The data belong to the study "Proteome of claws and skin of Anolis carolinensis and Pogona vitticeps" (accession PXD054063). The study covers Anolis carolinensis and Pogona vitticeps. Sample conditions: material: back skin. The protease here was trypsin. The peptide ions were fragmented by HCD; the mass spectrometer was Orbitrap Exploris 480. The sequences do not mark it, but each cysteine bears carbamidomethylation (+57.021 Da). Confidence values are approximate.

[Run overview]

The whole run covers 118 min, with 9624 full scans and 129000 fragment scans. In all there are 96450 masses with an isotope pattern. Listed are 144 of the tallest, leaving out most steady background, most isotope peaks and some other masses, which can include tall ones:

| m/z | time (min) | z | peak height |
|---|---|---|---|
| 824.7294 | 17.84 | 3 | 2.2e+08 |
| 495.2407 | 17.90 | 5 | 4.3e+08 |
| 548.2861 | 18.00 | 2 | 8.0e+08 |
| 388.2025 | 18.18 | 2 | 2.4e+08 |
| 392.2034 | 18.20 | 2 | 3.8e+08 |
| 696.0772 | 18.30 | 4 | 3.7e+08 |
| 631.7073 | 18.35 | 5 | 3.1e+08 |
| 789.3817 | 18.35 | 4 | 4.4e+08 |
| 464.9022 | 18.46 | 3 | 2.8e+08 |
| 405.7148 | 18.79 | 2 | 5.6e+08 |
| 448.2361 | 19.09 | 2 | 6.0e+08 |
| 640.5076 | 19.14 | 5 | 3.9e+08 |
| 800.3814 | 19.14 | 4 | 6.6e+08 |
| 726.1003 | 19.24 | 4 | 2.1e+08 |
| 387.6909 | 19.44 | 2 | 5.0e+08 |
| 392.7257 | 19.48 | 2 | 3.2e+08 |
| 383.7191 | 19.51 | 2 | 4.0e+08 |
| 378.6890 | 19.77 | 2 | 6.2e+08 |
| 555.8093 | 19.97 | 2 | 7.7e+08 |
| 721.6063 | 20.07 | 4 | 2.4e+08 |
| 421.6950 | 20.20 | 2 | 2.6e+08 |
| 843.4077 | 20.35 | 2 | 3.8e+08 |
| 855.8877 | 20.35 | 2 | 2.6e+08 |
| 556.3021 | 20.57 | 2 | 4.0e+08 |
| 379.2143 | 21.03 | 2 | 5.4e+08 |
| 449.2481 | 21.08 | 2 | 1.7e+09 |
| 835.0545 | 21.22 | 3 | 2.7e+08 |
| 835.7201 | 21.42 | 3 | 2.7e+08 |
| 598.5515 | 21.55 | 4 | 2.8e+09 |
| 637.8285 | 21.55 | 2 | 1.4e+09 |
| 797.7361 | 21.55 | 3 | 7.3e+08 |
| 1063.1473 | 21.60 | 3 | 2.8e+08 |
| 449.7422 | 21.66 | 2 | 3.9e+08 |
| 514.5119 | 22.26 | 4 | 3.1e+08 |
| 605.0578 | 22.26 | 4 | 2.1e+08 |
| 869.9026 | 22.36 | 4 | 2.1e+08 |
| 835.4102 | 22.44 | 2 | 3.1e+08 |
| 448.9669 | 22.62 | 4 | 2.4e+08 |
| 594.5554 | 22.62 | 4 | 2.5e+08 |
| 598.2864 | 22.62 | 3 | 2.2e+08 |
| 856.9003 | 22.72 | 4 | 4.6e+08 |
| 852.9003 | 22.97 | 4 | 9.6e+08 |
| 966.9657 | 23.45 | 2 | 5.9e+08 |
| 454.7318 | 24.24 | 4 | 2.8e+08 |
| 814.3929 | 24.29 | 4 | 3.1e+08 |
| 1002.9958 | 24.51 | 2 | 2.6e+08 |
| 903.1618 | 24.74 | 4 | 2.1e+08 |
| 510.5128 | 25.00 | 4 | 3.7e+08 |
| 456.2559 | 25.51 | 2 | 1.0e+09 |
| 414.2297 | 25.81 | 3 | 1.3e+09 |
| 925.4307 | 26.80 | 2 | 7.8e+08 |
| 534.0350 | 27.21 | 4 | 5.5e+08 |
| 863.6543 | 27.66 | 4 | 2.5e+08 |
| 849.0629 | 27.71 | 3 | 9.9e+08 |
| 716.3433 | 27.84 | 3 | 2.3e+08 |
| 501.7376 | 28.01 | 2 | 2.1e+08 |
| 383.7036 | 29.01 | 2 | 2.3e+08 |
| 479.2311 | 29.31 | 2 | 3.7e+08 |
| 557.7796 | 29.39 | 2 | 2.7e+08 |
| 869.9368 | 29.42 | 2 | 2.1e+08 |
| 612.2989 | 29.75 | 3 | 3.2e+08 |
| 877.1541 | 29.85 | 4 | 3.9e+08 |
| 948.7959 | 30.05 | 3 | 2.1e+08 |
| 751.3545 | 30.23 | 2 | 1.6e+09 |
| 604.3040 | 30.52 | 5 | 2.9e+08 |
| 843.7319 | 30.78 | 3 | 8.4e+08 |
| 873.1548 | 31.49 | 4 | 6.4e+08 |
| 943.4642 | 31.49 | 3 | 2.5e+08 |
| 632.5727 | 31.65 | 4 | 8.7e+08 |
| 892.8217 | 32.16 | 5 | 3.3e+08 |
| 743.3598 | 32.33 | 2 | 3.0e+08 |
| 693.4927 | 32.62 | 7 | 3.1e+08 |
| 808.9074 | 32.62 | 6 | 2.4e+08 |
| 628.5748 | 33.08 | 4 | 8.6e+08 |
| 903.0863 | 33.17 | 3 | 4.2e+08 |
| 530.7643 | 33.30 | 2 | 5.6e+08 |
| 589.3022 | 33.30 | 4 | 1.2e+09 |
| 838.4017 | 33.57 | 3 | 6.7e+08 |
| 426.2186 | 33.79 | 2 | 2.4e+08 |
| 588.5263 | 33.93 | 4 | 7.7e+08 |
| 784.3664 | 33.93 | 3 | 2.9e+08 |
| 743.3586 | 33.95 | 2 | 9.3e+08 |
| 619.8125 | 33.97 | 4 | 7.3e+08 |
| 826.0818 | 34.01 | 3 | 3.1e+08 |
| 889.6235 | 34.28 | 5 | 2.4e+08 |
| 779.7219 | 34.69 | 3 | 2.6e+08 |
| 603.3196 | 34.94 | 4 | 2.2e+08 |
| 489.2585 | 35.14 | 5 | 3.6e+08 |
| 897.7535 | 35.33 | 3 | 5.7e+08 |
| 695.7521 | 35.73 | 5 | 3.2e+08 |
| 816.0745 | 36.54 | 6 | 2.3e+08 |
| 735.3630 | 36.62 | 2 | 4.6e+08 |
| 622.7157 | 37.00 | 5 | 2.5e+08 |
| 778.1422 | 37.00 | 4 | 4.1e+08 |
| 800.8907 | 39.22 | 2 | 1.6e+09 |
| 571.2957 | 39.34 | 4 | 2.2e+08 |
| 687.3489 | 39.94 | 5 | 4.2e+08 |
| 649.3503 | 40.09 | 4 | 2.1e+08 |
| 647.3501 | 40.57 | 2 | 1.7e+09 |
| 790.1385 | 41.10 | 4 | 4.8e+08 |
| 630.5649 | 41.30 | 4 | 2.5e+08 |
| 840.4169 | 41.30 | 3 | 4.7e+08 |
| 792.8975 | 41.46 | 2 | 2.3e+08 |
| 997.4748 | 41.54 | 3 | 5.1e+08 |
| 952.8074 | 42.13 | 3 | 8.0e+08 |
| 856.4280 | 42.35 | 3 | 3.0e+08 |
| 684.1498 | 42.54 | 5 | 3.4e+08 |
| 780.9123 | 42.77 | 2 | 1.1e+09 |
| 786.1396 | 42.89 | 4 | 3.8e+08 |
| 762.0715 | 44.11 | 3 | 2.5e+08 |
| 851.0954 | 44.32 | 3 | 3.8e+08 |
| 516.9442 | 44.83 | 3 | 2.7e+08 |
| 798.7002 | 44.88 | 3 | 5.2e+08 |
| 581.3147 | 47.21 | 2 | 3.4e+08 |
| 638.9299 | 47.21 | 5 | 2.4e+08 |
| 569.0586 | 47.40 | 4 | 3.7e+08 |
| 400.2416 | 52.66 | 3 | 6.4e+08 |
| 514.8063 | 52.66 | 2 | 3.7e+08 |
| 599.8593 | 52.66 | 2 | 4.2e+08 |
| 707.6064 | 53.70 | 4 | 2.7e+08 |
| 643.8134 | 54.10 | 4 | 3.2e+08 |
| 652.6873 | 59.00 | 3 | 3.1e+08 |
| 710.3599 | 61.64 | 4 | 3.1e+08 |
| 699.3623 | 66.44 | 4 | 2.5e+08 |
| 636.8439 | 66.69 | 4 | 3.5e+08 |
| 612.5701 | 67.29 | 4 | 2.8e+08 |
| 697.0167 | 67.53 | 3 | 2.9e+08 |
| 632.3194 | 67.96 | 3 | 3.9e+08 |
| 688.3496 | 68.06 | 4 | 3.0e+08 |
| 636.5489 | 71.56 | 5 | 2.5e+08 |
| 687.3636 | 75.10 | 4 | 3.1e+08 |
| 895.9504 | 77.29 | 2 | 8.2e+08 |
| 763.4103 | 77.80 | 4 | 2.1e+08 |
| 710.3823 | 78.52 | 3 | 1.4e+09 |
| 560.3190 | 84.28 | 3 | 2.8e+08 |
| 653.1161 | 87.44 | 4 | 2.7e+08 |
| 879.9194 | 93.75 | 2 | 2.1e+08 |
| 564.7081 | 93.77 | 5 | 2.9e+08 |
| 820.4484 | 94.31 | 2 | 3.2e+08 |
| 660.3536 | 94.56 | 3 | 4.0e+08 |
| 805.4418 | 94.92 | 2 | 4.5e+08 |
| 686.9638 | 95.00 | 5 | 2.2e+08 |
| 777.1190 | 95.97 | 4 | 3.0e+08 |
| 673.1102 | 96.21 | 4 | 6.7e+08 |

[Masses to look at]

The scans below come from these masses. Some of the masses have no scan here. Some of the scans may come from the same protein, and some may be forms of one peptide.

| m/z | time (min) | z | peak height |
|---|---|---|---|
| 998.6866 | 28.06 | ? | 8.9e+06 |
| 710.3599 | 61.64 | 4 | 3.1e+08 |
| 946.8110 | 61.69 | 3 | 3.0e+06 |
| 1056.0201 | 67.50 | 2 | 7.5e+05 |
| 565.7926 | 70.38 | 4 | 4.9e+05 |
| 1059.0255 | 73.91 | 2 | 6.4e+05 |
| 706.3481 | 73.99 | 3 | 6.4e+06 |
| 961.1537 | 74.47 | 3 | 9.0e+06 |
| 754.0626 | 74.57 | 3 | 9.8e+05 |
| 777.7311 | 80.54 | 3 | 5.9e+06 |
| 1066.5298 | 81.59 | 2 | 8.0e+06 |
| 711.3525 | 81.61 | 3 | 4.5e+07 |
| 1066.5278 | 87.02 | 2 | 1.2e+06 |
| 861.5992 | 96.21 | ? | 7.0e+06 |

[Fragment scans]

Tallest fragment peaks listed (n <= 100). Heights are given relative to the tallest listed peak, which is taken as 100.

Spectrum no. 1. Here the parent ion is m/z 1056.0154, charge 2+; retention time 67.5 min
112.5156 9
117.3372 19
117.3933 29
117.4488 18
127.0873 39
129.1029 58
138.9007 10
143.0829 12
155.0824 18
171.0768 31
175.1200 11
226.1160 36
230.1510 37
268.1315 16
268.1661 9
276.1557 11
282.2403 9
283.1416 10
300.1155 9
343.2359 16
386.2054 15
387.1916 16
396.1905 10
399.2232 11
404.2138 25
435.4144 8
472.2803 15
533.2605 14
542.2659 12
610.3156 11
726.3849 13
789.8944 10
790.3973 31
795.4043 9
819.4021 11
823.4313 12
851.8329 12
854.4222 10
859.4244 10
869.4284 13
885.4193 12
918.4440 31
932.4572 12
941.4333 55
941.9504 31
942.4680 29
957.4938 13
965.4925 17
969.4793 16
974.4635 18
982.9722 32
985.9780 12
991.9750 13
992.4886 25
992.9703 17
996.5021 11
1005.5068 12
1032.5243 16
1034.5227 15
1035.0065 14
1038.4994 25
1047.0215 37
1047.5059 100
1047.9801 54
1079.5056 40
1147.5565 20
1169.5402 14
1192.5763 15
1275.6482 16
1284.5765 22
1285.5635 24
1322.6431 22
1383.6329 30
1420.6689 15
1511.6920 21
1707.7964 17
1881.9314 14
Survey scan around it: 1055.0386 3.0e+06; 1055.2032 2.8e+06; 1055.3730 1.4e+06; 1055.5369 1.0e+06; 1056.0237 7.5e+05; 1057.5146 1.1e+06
Assignments: precursor-NH3++ 1047.5059 | y1-H2O 129.1029 | y16++ 941.4333 | b9 1079.5056 | b2 230.1510 | precursor-H2O++ 1047.0215 | b17++ 982.9722 | b16++ 918.4440 | y7 790.3973 | y12 1383.6329 | y3 404.2138 | y11 1284.5765 | y13 1511.6920 | y10 1147.5565 | b17-NH3++ 974.4635 | b15 1707.7964 | y9 1032.5243 | b3 343.2359 | y3-NH3 387.1916 | b10 1192.5763 | y3-H2O 386.2054 | b4 472.2803 | y4 533.2605 | y17++ 1005.5068 | y2 276.1557 | y17-H2O++ 996.5021 | b15++ 854.4222 | b14++ 789.8944
Match: TKLEQQVDDLEGSLEQEK, carrying a sodium ion in place of a proton (+21.982 Da) at an undetermined site
Match probability: 90%
Alternatives: nothing close
Source protein: Myosin-4-like (LOC110075058, A0ABM5FMB9)

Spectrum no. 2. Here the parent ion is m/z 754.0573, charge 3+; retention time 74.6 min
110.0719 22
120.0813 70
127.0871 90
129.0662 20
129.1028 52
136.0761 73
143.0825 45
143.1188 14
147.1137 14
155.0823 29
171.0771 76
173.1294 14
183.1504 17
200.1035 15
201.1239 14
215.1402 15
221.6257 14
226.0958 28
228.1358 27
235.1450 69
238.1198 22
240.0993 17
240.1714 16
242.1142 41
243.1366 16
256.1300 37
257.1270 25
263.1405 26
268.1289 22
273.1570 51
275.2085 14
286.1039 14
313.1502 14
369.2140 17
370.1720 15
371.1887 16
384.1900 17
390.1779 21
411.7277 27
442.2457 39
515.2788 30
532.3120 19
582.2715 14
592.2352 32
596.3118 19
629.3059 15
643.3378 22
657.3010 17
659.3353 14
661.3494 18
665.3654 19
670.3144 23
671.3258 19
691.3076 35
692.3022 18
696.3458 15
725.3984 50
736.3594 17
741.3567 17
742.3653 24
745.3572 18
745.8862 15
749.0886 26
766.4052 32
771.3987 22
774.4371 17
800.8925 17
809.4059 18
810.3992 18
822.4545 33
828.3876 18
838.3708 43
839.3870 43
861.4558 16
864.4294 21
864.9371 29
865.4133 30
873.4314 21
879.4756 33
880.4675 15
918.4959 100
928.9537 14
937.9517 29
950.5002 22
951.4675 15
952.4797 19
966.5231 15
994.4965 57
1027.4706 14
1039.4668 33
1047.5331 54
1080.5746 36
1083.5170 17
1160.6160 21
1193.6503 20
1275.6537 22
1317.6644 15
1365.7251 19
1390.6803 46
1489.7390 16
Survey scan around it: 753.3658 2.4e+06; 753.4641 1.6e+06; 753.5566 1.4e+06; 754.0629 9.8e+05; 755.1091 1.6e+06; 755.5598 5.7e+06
Assignments: y8 918.4959 | y17++ 994.4965 | y9 1047.5331 | y1-H2O 129.1028 | b2 273.1570 | y12 1390.6803 | b2-NH3 256.1300 | b4 515.2788 | y15-H2O++ iso1 864.9371 | y16++ 937.9517 | b5 643.3378 | y11 1275.6537 | b6 771.3987 | y15++ 873.4314 | y10 1160.6160 | y15-H2O++ 864.4294 | y4 532.3120 | y5 661.3494 | y14++ 809.4059 | y13-H2O++ 736.3594 | y14-NH3++ 800.8925 | b3-NH3 369.2140 | y6 774.4371 | y13 1489.7390 | y7 861.4558 | y2 275.2085 | y1 147.1137 | b16++ 928.9537
Match: TK[Carbamyl]LEQQVDDLEGSLEQEKK
Match probability: 85%
Alternatives: nothing close
Source protein: Myosin-4-like (LOC110075058, A0ABM5FMB9)

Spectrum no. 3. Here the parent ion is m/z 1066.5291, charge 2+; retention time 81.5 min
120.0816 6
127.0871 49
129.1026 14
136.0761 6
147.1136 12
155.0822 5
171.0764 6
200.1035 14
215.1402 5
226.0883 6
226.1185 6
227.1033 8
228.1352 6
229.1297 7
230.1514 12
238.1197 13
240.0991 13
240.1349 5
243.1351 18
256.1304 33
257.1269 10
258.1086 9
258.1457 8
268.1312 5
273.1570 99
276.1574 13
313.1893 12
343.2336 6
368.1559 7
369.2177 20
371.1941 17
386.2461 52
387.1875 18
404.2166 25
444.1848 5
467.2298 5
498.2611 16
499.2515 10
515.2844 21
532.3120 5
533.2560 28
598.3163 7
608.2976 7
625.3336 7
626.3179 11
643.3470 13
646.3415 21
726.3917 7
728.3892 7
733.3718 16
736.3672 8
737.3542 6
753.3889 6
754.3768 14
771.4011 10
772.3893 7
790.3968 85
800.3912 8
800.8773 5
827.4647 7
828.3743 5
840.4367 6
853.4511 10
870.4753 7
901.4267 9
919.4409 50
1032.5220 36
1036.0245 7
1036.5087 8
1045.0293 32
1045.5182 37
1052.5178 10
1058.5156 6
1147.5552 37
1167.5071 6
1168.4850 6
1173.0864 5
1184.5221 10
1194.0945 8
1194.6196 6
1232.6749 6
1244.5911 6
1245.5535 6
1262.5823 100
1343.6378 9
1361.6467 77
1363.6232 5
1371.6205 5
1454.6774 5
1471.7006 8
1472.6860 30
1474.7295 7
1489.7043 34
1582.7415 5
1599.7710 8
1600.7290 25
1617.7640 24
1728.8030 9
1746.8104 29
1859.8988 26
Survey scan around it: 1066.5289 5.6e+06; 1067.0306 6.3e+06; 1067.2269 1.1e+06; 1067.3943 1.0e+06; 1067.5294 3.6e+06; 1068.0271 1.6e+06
Against scan 2, this peptide measures about 128.11 Da lighter. The peaks in common include scan 2's b2, b4, b5, b6 and y1. Moved by the same mass: scan 2's y5 to 533.2560 (y4 here), y6 to 646.3415 (y5 here), y8 to 790.3968 (y7 here), y9 to 919.4409 (y8 here), y10 to 1032.5220 (y9 here).
Assignments: y11 1262.5823 | b2 273.1570 | y7 790.3968 | y12 1361.6467 | b3 386.2461 | y8 919.4409 | y10 1147.5552 | y9 1032.5220 | y13 1489.7043 | b2-NH3 256.1304 | y13-NH3 1472.6860 | y15 1746.8104 | y4 533.2560 | y16 1859.8988 | y14-NH3 1600.7290 | y3 404.2166 | y14 1617.7640 | b4 515.2844 | y5 646.3415 | b3-NH3 369.2177 | LE internal 243.1351 | y3-NH3 387.1875 | LEQ internal 371.1941 | y6 733.3718 | b4-NH3 498.2611 | y1-H2O 129.1026 | b6-NH3 754.3768 | EQ-H2O internal 240.0991 | y2 276.1574 | b5 643.3470 | y1 147.1136 | b5-NH3 626.3179 | b6 771.4011 | LEQQ internal 499.2515 | QQ internal 257.1269 | b7-NH3 853.4511 | y8-H2O 901.4267 | EQ internal 258.1086 | y12-H2O 1343.6378 | y13-H2O 1471.7006 | y2-H2O 258.1457 | b14++ 800.3912 | b14 1599.7710 | y7-H2O 772.3893 | QQ-CO internal 229.1297 | b7 870.4753 | b5-H2O 625.3336 | b6-H2O 753.3889 | y11-NH3 1245.5535 | QV internal 228.1352 | y14-NH3++ 800.8773 | LE-CO internal 215.1402 | b14-NH3 1582.7415
Match: TK[Carbamyl]LEQQVDDLEGSLEQEK
Match probability: 90%
Alternatives: nothing close
Source protein: Myosin-4-like (LOC110075058, A0ABM5FMB9)

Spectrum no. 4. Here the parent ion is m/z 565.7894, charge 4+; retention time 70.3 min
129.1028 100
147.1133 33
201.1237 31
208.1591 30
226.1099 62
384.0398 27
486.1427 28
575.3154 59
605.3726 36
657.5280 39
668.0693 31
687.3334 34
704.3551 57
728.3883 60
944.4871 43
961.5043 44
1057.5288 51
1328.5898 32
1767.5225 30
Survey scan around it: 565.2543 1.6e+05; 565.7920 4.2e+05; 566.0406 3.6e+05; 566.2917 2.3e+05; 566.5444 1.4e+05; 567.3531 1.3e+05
Assignments: y1-H2O 129.1028 | b6 728.3883 | y4 575.3154 | y5 704.3551 | b9 1057.5288 | y8 961.5043 | y8-NH3 944.4871 | y5-NH3 687.3334 | y1 147.1133 | SL internal 201.1237
Match: TKLEQQVDDLEGSLEQEK[Carbamyl]K
Match probability: 40%
Alternatives: nothing close
Source protein: Myosin-4-like (LOC110075058, A0ABM5FMB9), if the peptide is right

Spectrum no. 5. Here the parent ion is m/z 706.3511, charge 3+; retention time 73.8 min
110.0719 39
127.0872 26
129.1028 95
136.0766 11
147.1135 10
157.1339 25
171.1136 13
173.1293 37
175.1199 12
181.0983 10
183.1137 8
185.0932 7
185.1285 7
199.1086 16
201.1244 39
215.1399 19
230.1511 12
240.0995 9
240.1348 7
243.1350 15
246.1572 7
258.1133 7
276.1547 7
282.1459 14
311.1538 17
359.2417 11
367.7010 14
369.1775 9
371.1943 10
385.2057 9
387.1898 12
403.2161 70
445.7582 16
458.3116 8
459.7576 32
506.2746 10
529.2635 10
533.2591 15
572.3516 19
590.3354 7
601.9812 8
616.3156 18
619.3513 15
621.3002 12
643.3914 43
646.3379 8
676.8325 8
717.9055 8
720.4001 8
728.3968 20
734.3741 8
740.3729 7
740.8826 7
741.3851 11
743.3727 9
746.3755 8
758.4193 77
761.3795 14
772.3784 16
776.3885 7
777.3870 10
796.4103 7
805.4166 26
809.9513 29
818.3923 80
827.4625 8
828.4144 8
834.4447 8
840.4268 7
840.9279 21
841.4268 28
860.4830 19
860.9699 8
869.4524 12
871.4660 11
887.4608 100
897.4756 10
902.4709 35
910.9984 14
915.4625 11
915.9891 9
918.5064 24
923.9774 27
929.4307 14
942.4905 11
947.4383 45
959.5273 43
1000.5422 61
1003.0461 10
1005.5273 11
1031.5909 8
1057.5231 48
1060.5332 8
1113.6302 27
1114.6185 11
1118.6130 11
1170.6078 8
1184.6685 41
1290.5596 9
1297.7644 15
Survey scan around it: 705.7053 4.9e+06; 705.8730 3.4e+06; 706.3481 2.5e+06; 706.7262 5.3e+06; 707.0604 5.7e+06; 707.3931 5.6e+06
Relative to scan 1, the neutral mass is about 6.02 Da heavier. Shared peaks include that scan's b2, y2 and y4.
Assignments: y1-H2O 129.1028 | y7 818.3923 | b9 1057.5231 | y8 947.4383 | b6 728.3968 | y4 533.2591 | y6 761.3795 | y8-H2O 929.4307 | y3-NH3 387.1898 | b2 230.1511 | b8 942.4905 | y1 147.1135 | b9++ 529.2635 | y11 1290.5596 | b7 827.4625 | y5 646.3379 | y9 1060.5332 | b10 1170.6078 | y2 276.1547
Match: TKLEQQVDDLEGS[Formyl]LEQEK
Match probability: 90%
Alternatives: nothing close
Source protein: Myosin-4-like (LOC110075058, A0ABM5FMB9)

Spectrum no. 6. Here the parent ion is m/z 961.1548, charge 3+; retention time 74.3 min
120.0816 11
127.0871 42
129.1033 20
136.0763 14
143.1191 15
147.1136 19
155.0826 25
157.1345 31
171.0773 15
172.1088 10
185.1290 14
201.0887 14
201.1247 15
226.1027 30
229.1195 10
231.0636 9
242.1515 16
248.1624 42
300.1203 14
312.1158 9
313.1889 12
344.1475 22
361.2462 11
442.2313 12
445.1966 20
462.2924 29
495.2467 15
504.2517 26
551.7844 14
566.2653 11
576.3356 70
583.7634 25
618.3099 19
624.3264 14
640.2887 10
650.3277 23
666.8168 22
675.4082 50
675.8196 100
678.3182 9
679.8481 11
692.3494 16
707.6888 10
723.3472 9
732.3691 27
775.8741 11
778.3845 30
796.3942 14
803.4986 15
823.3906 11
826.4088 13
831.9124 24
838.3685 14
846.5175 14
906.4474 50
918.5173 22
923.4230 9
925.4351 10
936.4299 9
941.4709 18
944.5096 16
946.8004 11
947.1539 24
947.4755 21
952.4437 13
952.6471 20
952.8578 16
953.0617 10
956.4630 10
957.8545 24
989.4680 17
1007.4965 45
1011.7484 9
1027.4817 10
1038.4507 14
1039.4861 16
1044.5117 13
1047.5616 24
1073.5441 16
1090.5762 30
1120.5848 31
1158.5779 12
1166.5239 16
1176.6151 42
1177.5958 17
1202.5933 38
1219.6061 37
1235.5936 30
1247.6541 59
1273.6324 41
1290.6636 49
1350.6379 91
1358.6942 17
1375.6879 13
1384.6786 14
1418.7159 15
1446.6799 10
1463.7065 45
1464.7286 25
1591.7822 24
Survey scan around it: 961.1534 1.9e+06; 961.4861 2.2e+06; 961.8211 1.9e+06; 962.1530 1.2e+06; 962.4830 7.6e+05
Assignments: b12++ 675.8196 | b12 1350.6379 | y5 576.3356 | b8 906.4474 | y6 675.4082 | y11 1290.6636 | b13 1463.7065 | b9 1007.4965 | y2 248.1624 | y11-NH3 1273.6324 | y10-NH3 1202.5933 | y10 1219.6061 | b10 1120.5848 | a2 157.1345 | b11 1235.5936 | y9 1090.5762 | b7 778.3845 | y4 462.2924 | b13++ 732.3691 | b9++ 504.2517 | b15++ 831.9124 | b14 1591.7822 | b6 650.3277 | b12-H2O++ 666.8168 | LDD internal 344.1475 | TLDD internal 445.1966 | y1-H2O 129.1033 | y1 147.1136 | b11++ 618.3099 | y8-NH3 944.5096 | y9-NH3 1073.5441 | LQ internal 242.1515 | y12 1418.7159 | b9-H2O++ 495.2467 | LD-CO internal 201.1247 | y7 846.5175 | b10-H2O++ 551.7844 | EA internal 201.0887 | b2 185.1290 | b14++ 796.3942 | b17-NH3++ 952.4437 | b3 313.1889 | b4 442.2313 | y3 361.2462 | b15-NH3++ 823.3906 | b13-NH3 1446.6799 | LD internal 229.1195 | b13-H2O++ 723.3472 | DD internal 231.0636
Match: ALQEAHQQTLDDLQAEEDK[Carbamyl]VNTLTK
Match probability: 90%
Alternatives: nothing close
Source protein: Myosin-4-like (LOC110075058, A0ABM5FMB9)

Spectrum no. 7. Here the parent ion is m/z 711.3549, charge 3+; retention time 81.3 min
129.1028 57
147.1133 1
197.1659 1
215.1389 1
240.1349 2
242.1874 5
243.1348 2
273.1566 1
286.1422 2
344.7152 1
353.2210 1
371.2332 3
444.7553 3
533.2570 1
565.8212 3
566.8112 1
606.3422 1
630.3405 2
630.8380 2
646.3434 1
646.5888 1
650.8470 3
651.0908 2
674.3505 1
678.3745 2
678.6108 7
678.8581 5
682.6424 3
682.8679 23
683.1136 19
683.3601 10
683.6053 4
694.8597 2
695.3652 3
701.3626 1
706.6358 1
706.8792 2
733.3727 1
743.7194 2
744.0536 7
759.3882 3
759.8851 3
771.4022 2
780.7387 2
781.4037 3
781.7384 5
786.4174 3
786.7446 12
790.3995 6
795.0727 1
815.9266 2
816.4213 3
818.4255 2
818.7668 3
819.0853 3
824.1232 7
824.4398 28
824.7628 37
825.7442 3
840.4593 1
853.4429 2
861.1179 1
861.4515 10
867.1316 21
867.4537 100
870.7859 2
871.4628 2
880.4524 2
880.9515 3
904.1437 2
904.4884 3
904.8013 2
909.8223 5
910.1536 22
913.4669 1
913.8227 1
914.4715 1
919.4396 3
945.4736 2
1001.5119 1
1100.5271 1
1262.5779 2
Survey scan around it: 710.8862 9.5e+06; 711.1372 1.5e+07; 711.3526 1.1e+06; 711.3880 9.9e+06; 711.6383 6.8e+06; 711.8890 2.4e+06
Assignments: y1-H2O 129.1028 | y7 790.3995 | y8 919.4396 | b6 771.4022 | b7-NH3 853.4429 | y11 1262.5779 | y6 733.3727 | y5 646.3434 | y4 533.2570 | b2 273.1566 | b9 1100.5271 | y1 147.1133
Match: [Carbamyl]-TKLEQQVDDLEGSLEQEK
Match probability: 25%
Alternatives: TK[Carbamyl]LEQQVDDLEGSLEQEK, probability 15%
Source protein: Myosin-4-like (LOC110075058, A0ABM5FMB9), if the peptide is right

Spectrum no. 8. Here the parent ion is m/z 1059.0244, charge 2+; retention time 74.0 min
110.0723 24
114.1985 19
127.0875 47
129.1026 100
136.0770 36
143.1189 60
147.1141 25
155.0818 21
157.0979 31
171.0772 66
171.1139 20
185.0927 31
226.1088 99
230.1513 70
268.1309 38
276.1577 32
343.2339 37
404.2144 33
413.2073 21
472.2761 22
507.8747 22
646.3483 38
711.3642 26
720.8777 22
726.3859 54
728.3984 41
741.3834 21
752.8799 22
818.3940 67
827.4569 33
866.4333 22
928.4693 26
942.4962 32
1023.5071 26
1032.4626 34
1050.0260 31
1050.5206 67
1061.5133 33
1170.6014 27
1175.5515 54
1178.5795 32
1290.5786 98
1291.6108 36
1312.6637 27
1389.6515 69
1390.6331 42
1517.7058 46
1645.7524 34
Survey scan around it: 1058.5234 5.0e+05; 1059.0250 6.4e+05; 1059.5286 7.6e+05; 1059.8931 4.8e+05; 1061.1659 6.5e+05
Same neutral mass as scan 5, at another charge and at about the same time. The peaks in common include that scan's b7, b8, b10, y1, y2, y5, y7 and y11.
Assignments: y1-H2O 129.1026 | y11 1290.5786 | b2 230.1513 | y12 1389.6515 | y7 818.3940 | precursor-NH3++ 1050.5206 | y10 1175.5515 | y13 1517.7058 | b6 728.3984 | y5 646.3483 | b3 343.2339 | y14 1645.7524 | y3 404.2144 | b7 827.4569 | b8 942.4962 | y2 276.1577 | precursor-H2O++ 1050.0260 | b10 1170.6014 | b6-NH3 711.3642 | y1 147.1141 | b4 472.2761
Match: TKLEQQVDDLEGS[Formyl]LEQEK
Match probability: 85%
Alternatives: nothing close
Source protein: Myosin-4-like (LOC110075058, A0ABM5FMB9)

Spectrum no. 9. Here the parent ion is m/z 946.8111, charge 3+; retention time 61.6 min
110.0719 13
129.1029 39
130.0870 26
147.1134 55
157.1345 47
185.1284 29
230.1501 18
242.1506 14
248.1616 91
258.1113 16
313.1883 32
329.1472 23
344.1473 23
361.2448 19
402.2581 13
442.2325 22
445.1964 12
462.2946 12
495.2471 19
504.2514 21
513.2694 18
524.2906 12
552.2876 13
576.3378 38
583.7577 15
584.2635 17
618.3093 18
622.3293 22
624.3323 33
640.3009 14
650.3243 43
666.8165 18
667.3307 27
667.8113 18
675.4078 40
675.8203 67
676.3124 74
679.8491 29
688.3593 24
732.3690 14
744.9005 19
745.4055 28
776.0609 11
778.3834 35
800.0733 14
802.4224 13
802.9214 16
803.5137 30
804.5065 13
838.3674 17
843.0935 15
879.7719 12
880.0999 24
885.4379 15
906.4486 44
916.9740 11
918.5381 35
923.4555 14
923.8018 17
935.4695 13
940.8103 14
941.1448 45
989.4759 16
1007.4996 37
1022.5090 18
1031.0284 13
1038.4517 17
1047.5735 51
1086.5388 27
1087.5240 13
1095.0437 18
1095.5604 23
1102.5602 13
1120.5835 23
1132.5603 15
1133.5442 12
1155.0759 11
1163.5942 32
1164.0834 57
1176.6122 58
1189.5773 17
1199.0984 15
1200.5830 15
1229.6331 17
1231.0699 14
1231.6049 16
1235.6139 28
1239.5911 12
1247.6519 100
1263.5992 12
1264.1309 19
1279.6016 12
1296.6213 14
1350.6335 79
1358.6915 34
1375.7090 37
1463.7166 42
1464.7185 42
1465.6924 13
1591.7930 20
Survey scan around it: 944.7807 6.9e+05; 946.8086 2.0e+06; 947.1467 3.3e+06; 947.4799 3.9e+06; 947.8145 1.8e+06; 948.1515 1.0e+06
Relative to scan 6, this peptide measures about 43.03 Da lighter. Shared peaks include scan 6's b13++, b14, y1, y2, y3, y4, y5 and y6. Shifted by that mass: that scan's y11 to 1247.6519, y12 to 1375.7090.
Assignments: y11 1247.6519 | y2 248.1616 | b12 1350.6335 | b12++ 675.8203 | y10 1176.6122 | y1 147.1134 | y9 1047.5735 | a2 157.1345 | precursor-NH3+++ 941.1448 | b8 906.4486 | b6 650.3243 | b13 iso1 1464.7185 | b13 1463.7166 | y6 675.4078 | y1-H2O 129.1029 | y5 576.3378 | y12 1375.7090 | b9 1007.4996 | y8 918.5381 | b7 778.3834 | y12-NH3 1358.6915 | y11++ 624.3323 | y20++ 1163.5942 | b3 313.1883 | y7 803.5137 | y12-NH3++ 679.8491 | b2 185.1284 | b11 1235.6139 | y13++ iso1 745.4055 | y19-NH3++ 1086.5388 | y1-NH3 130.0870 | y12++ 688.3593 | b10 1120.5835 | QEA internal 329.1472 | LDD internal 344.1473 | b4 442.2325 | a6 622.3293 | b9++ 504.2514 | b14 1591.7930 | y13++ 744.9005 | b9-H2O++ 495.2471 | y3 361.2448 | y18-NH3++ 1022.5090 | b11++ 618.3093 | b12-H2O++ 666.8165 | y2-H2O 230.1501 | b5 513.2694 | y19++ 1095.0437 | y11-H2O 1229.6331 | y14++ iso1 802.9214 | QE internal 258.1113 | b9-H2O 989.4759 | y23+++ 885.4379 | y21++ 1199.0984 | precursor-H2O+++ 940.8103 | LQ internal 242.1506 | b22-NH3++ 1231.0699 | b13++ 732.3690 | b10-NH3++ 552.2876 | y14++ 802.4224 | immonium H 110.0719 | y18++ 1031.0284 | y7++ 402.2581 | b10-H2O 1102.5602 | y4 462.2946 | b22++ 1239.5911 | TLDD internal 445.1964 | y9++ 524.2906 | y20-NH3++ 1155.0759
Match: ALQEAHQQTLDDLQAEEDKVNTLTK
Match probability: 99%
Alternatives: nothing close
Source protein: Myosin-4-like (LOC110075058, A0ABM5FMB9)

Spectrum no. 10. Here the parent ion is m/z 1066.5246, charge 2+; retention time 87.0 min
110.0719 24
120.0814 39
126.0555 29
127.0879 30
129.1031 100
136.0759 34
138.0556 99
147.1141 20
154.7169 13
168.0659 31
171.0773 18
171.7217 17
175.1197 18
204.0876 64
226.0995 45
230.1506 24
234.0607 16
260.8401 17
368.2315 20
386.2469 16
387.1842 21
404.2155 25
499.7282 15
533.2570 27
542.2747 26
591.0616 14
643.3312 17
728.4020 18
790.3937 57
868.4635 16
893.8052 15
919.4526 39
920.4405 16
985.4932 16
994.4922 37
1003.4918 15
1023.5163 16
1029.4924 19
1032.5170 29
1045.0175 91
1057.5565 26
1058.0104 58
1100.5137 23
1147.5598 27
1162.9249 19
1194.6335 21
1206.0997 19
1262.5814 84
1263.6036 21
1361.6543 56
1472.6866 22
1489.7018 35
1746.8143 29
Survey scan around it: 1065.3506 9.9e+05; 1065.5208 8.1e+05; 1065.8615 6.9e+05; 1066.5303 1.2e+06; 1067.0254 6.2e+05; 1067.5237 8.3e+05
The same precursor as scan 3, but 5 min later. Shared peaks include scan 3's y7, y8, y9, y10, y11, y12, y13 and y15.
Assignments: y1-H2O 129.1031 | y11 1262.5814 | precursor-NH3++ 1058.0104 | y7 790.3937 | y12 1361.6543 | y8 919.4526 | y13 1489.7018 | y15 1746.8143 | y9 1032.5170 | y4 533.2570 | y10 1147.5598 | y3 404.2155 | b9 1100.5137 | y13-NH3 1472.6866 | y3-NH3 387.1842 | b3-H2O 368.2315 | y1 147.1141 | b5 643.3312 | b16-NH3++ 920.4405 | b8 985.4932 | b3 386.2469
Match: TK[Carbamyl]LEQQVDDLEGSLEQEK
Match probability: 65%
Alternatives: [Carbamyl]-TKLEQQVDDLEGSLEQEK, probability 5%
Source protein: Myosin-4-like (LOC110075058, A0ABM5FMB9), if the peptide is right

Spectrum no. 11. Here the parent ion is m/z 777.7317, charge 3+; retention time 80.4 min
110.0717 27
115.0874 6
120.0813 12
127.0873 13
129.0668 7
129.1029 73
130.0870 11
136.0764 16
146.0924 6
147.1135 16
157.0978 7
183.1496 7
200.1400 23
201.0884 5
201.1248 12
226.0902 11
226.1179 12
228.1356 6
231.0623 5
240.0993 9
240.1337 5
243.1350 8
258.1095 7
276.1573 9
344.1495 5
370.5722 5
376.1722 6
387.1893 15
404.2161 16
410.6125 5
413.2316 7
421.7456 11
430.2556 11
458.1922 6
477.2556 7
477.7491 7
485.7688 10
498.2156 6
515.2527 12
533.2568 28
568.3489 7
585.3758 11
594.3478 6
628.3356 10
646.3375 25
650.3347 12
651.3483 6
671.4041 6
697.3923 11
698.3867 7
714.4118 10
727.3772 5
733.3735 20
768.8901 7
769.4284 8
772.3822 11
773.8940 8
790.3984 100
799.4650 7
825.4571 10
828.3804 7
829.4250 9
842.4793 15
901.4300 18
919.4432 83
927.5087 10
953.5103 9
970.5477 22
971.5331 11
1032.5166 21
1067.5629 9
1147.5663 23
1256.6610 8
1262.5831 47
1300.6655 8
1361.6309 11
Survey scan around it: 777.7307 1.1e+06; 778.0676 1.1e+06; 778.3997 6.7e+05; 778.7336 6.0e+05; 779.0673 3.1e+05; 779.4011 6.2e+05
Compared with scan 3, the neutral mass is about 199.13 Da heavier. The peaks in common include that scan's y5, y6, y7, y8, y9, y10, y11 and y12. Shifted by that mass: scan 3's b3 to 585.3758 (b5 here), b4 to 714.4118 (b6 here), b5 to 842.4793 (b7 here), b6 to 970.5477 (b8 here).
Assignments: y7 790.3984 | y8 919.4432 | y1-H2O 129.1029 | y11 1262.5831 | y4 533.2568 | y5 646.3375 | y10 1147.5663 | b2 200.1400 | b8 970.5477 | y9 1032.5166 | y6 733.3735 | y8-H2O 901.4300 | y3 404.2161 | y1 147.1135 | y3-NH3 387.1893 | b7 842.4793 | y4-H2O 515.2527 | b11++ 650.3347 | SL internal 201.1248 | y12 1361.6309 | b5 585.3758 | b6-NH3 697.3923 | y1-NH3 130.0870 | y7-H2O 772.3822 | b7++ 421.7456 | b6 714.4118 | b8++ 485.7688 | y5-H2O 628.3356 | b7-NH3 825.4571 | EQ-H2O internal 240.0993 | b8-NH3 953.5103 | y2 276.1573 | LE internal 243.1350 | EQ internal 258.1095 | b7-NH3++ 413.2316 | b5-NH3 568.3489 | b8-NH3++ 477.2556 | QVDD internal 458.1922 | b4-NH3++ 228.1356 | DDL internal 344.1495 | DD internal 231.0623
Match: AKTK[Carbamyl]LEQQVDDLEGSLEQEK
Match probability: 75%
Alternatives: AK[Carbamyl]TKLEQQVDDLEGSLEQEK, probability 15%
Source protein: Myosin-4-like (LOC110075058, A0ABM5FMB9)

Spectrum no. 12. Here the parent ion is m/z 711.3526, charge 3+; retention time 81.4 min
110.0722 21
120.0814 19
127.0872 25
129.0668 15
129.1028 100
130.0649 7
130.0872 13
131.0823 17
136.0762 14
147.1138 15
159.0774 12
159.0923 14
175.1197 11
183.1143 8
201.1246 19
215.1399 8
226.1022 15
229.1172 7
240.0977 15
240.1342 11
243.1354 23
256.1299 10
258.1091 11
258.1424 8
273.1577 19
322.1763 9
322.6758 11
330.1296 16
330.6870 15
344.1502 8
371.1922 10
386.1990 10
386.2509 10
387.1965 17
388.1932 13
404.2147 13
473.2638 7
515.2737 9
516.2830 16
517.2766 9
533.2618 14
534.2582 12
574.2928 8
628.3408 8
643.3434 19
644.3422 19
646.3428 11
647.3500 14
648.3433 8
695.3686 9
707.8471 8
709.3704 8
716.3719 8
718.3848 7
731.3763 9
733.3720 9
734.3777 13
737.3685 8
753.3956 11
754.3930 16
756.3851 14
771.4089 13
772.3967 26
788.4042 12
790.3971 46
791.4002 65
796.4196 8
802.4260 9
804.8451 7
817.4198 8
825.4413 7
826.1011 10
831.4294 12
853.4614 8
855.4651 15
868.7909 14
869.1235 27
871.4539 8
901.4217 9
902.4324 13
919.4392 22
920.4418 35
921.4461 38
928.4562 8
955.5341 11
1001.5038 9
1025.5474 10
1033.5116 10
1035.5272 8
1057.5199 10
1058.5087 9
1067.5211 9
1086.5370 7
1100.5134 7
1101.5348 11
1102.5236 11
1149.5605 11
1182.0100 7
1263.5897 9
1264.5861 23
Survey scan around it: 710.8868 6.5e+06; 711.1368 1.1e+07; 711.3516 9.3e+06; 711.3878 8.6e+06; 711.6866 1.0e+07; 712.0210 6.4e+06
Same neutral mass as scan 3, at another charge and at about the same time. Shared peaks include that scan's b6, y1, y3, y4, y5, y6, y7 and y8.
Assignments: y1-H2O 129.1028 | b14-H2O++ 791.4002 | y7 790.3971 | y16-H2O++ 921.4461 | b16-NH3++ 920.4418 | y7-H2O 772.3967 | y8 919.4392 | b5 643.3434 | b2 273.1577 | VDD internal 330.1296 | y1 147.1138 | y4 533.2618 | b6 771.4089 | y3 404.2147 | y1-NH3 130.0872 | y5 646.3428 | b6-H2O 753.3956 | LEQ internal 371.1922 | b6++ 386.1990 | b2-NH3 256.1299 | y8-H2O 901.4217 | y6 733.3720 | b4 515.2737 | b5++ 322.1763 | y5-H2O 628.3408 | b4++ 258.1424 | b9 1100.5134
Match: TK[Carbamyl]LEQQVDDLEGSLEQEK
Match probability: 55%
Alternatives: [Carbamyl]-TKLEQQVDDLEGSLEQEK, probability 35%
Source protein: Myosin-4-like (LOC110075058, A0ABM5FMB9)

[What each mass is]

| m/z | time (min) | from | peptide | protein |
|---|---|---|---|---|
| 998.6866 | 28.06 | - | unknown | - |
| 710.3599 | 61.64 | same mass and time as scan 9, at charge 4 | ALQEAHQQTLDDLQAEEDKVNTLTK | Myosin-4-like (A0ABM5FMB9) |
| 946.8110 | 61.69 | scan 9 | ALQEAHQQTLDDLQAEEDKVNTLTK | Myosin-4-like (A0ABM5FMB9) |
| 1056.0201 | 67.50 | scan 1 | TKLEQQVDDLEGSLEQEK plus a sodium ion in place of a proton (+21.982 Da), site not determined | Myosin-4-like (A0ABM5FMB9) |
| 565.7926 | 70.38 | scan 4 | TKLEQQVDDLEGSLEQEK[Carbamyl]K (only a guess) | Myosin-4-like (A0ABM5FMB9), if the peptide is right |
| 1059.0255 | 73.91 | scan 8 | TKLEQQVDDLEGS[Formyl]LEQEK | Myosin-4-like (A0ABM5FMB9) |
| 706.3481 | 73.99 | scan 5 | TKLEQQVDDLEGS[Formyl]LEQEK | Myosin-4-like (A0ABM5FMB9) |
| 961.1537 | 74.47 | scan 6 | ALQEAHQQTLDDLQAEEDK[Carbamyl]VNTLTK | Myosin-4-like (A0ABM5FMB9) |
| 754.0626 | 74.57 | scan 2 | TK[Carbamyl]LEQQVDDLEGSLEQEKK | Myosin-4-like (A0ABM5FMB9) |
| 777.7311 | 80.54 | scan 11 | AKTK[Carbamyl]LEQQVDDLEGSLEQEK (site uncertain) | Myosin-4-like (A0ABM5FMB9) |
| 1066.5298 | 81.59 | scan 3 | TK[Carbamyl]LEQQVDDLEGSLEQEK | Myosin-4-like (A0ABM5FMB9) |
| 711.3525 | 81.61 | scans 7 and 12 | TK[Carbamyl]LEQQVDDLEGSLEQEK (site uncertain) | Myosin-4-like (A0ABM5FMB9) |
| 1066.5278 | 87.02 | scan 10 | TK[Carbamyl]LEQQVDDLEGSLEQEK (uncertain) | Myosin-4-like (A0ABM5FMB9), if the peptide is right |
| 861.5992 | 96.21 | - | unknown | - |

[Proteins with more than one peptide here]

- Scans 1, 2, 3, 5, 6, 8, 9, 11 and 12: 4 peptides of Myosin-4-like (LOC110075058, A0ABM5FMB9). These scans cover residues 999-1044 of its 1936 residues. Scans 4, 7 and 10 may belong here too.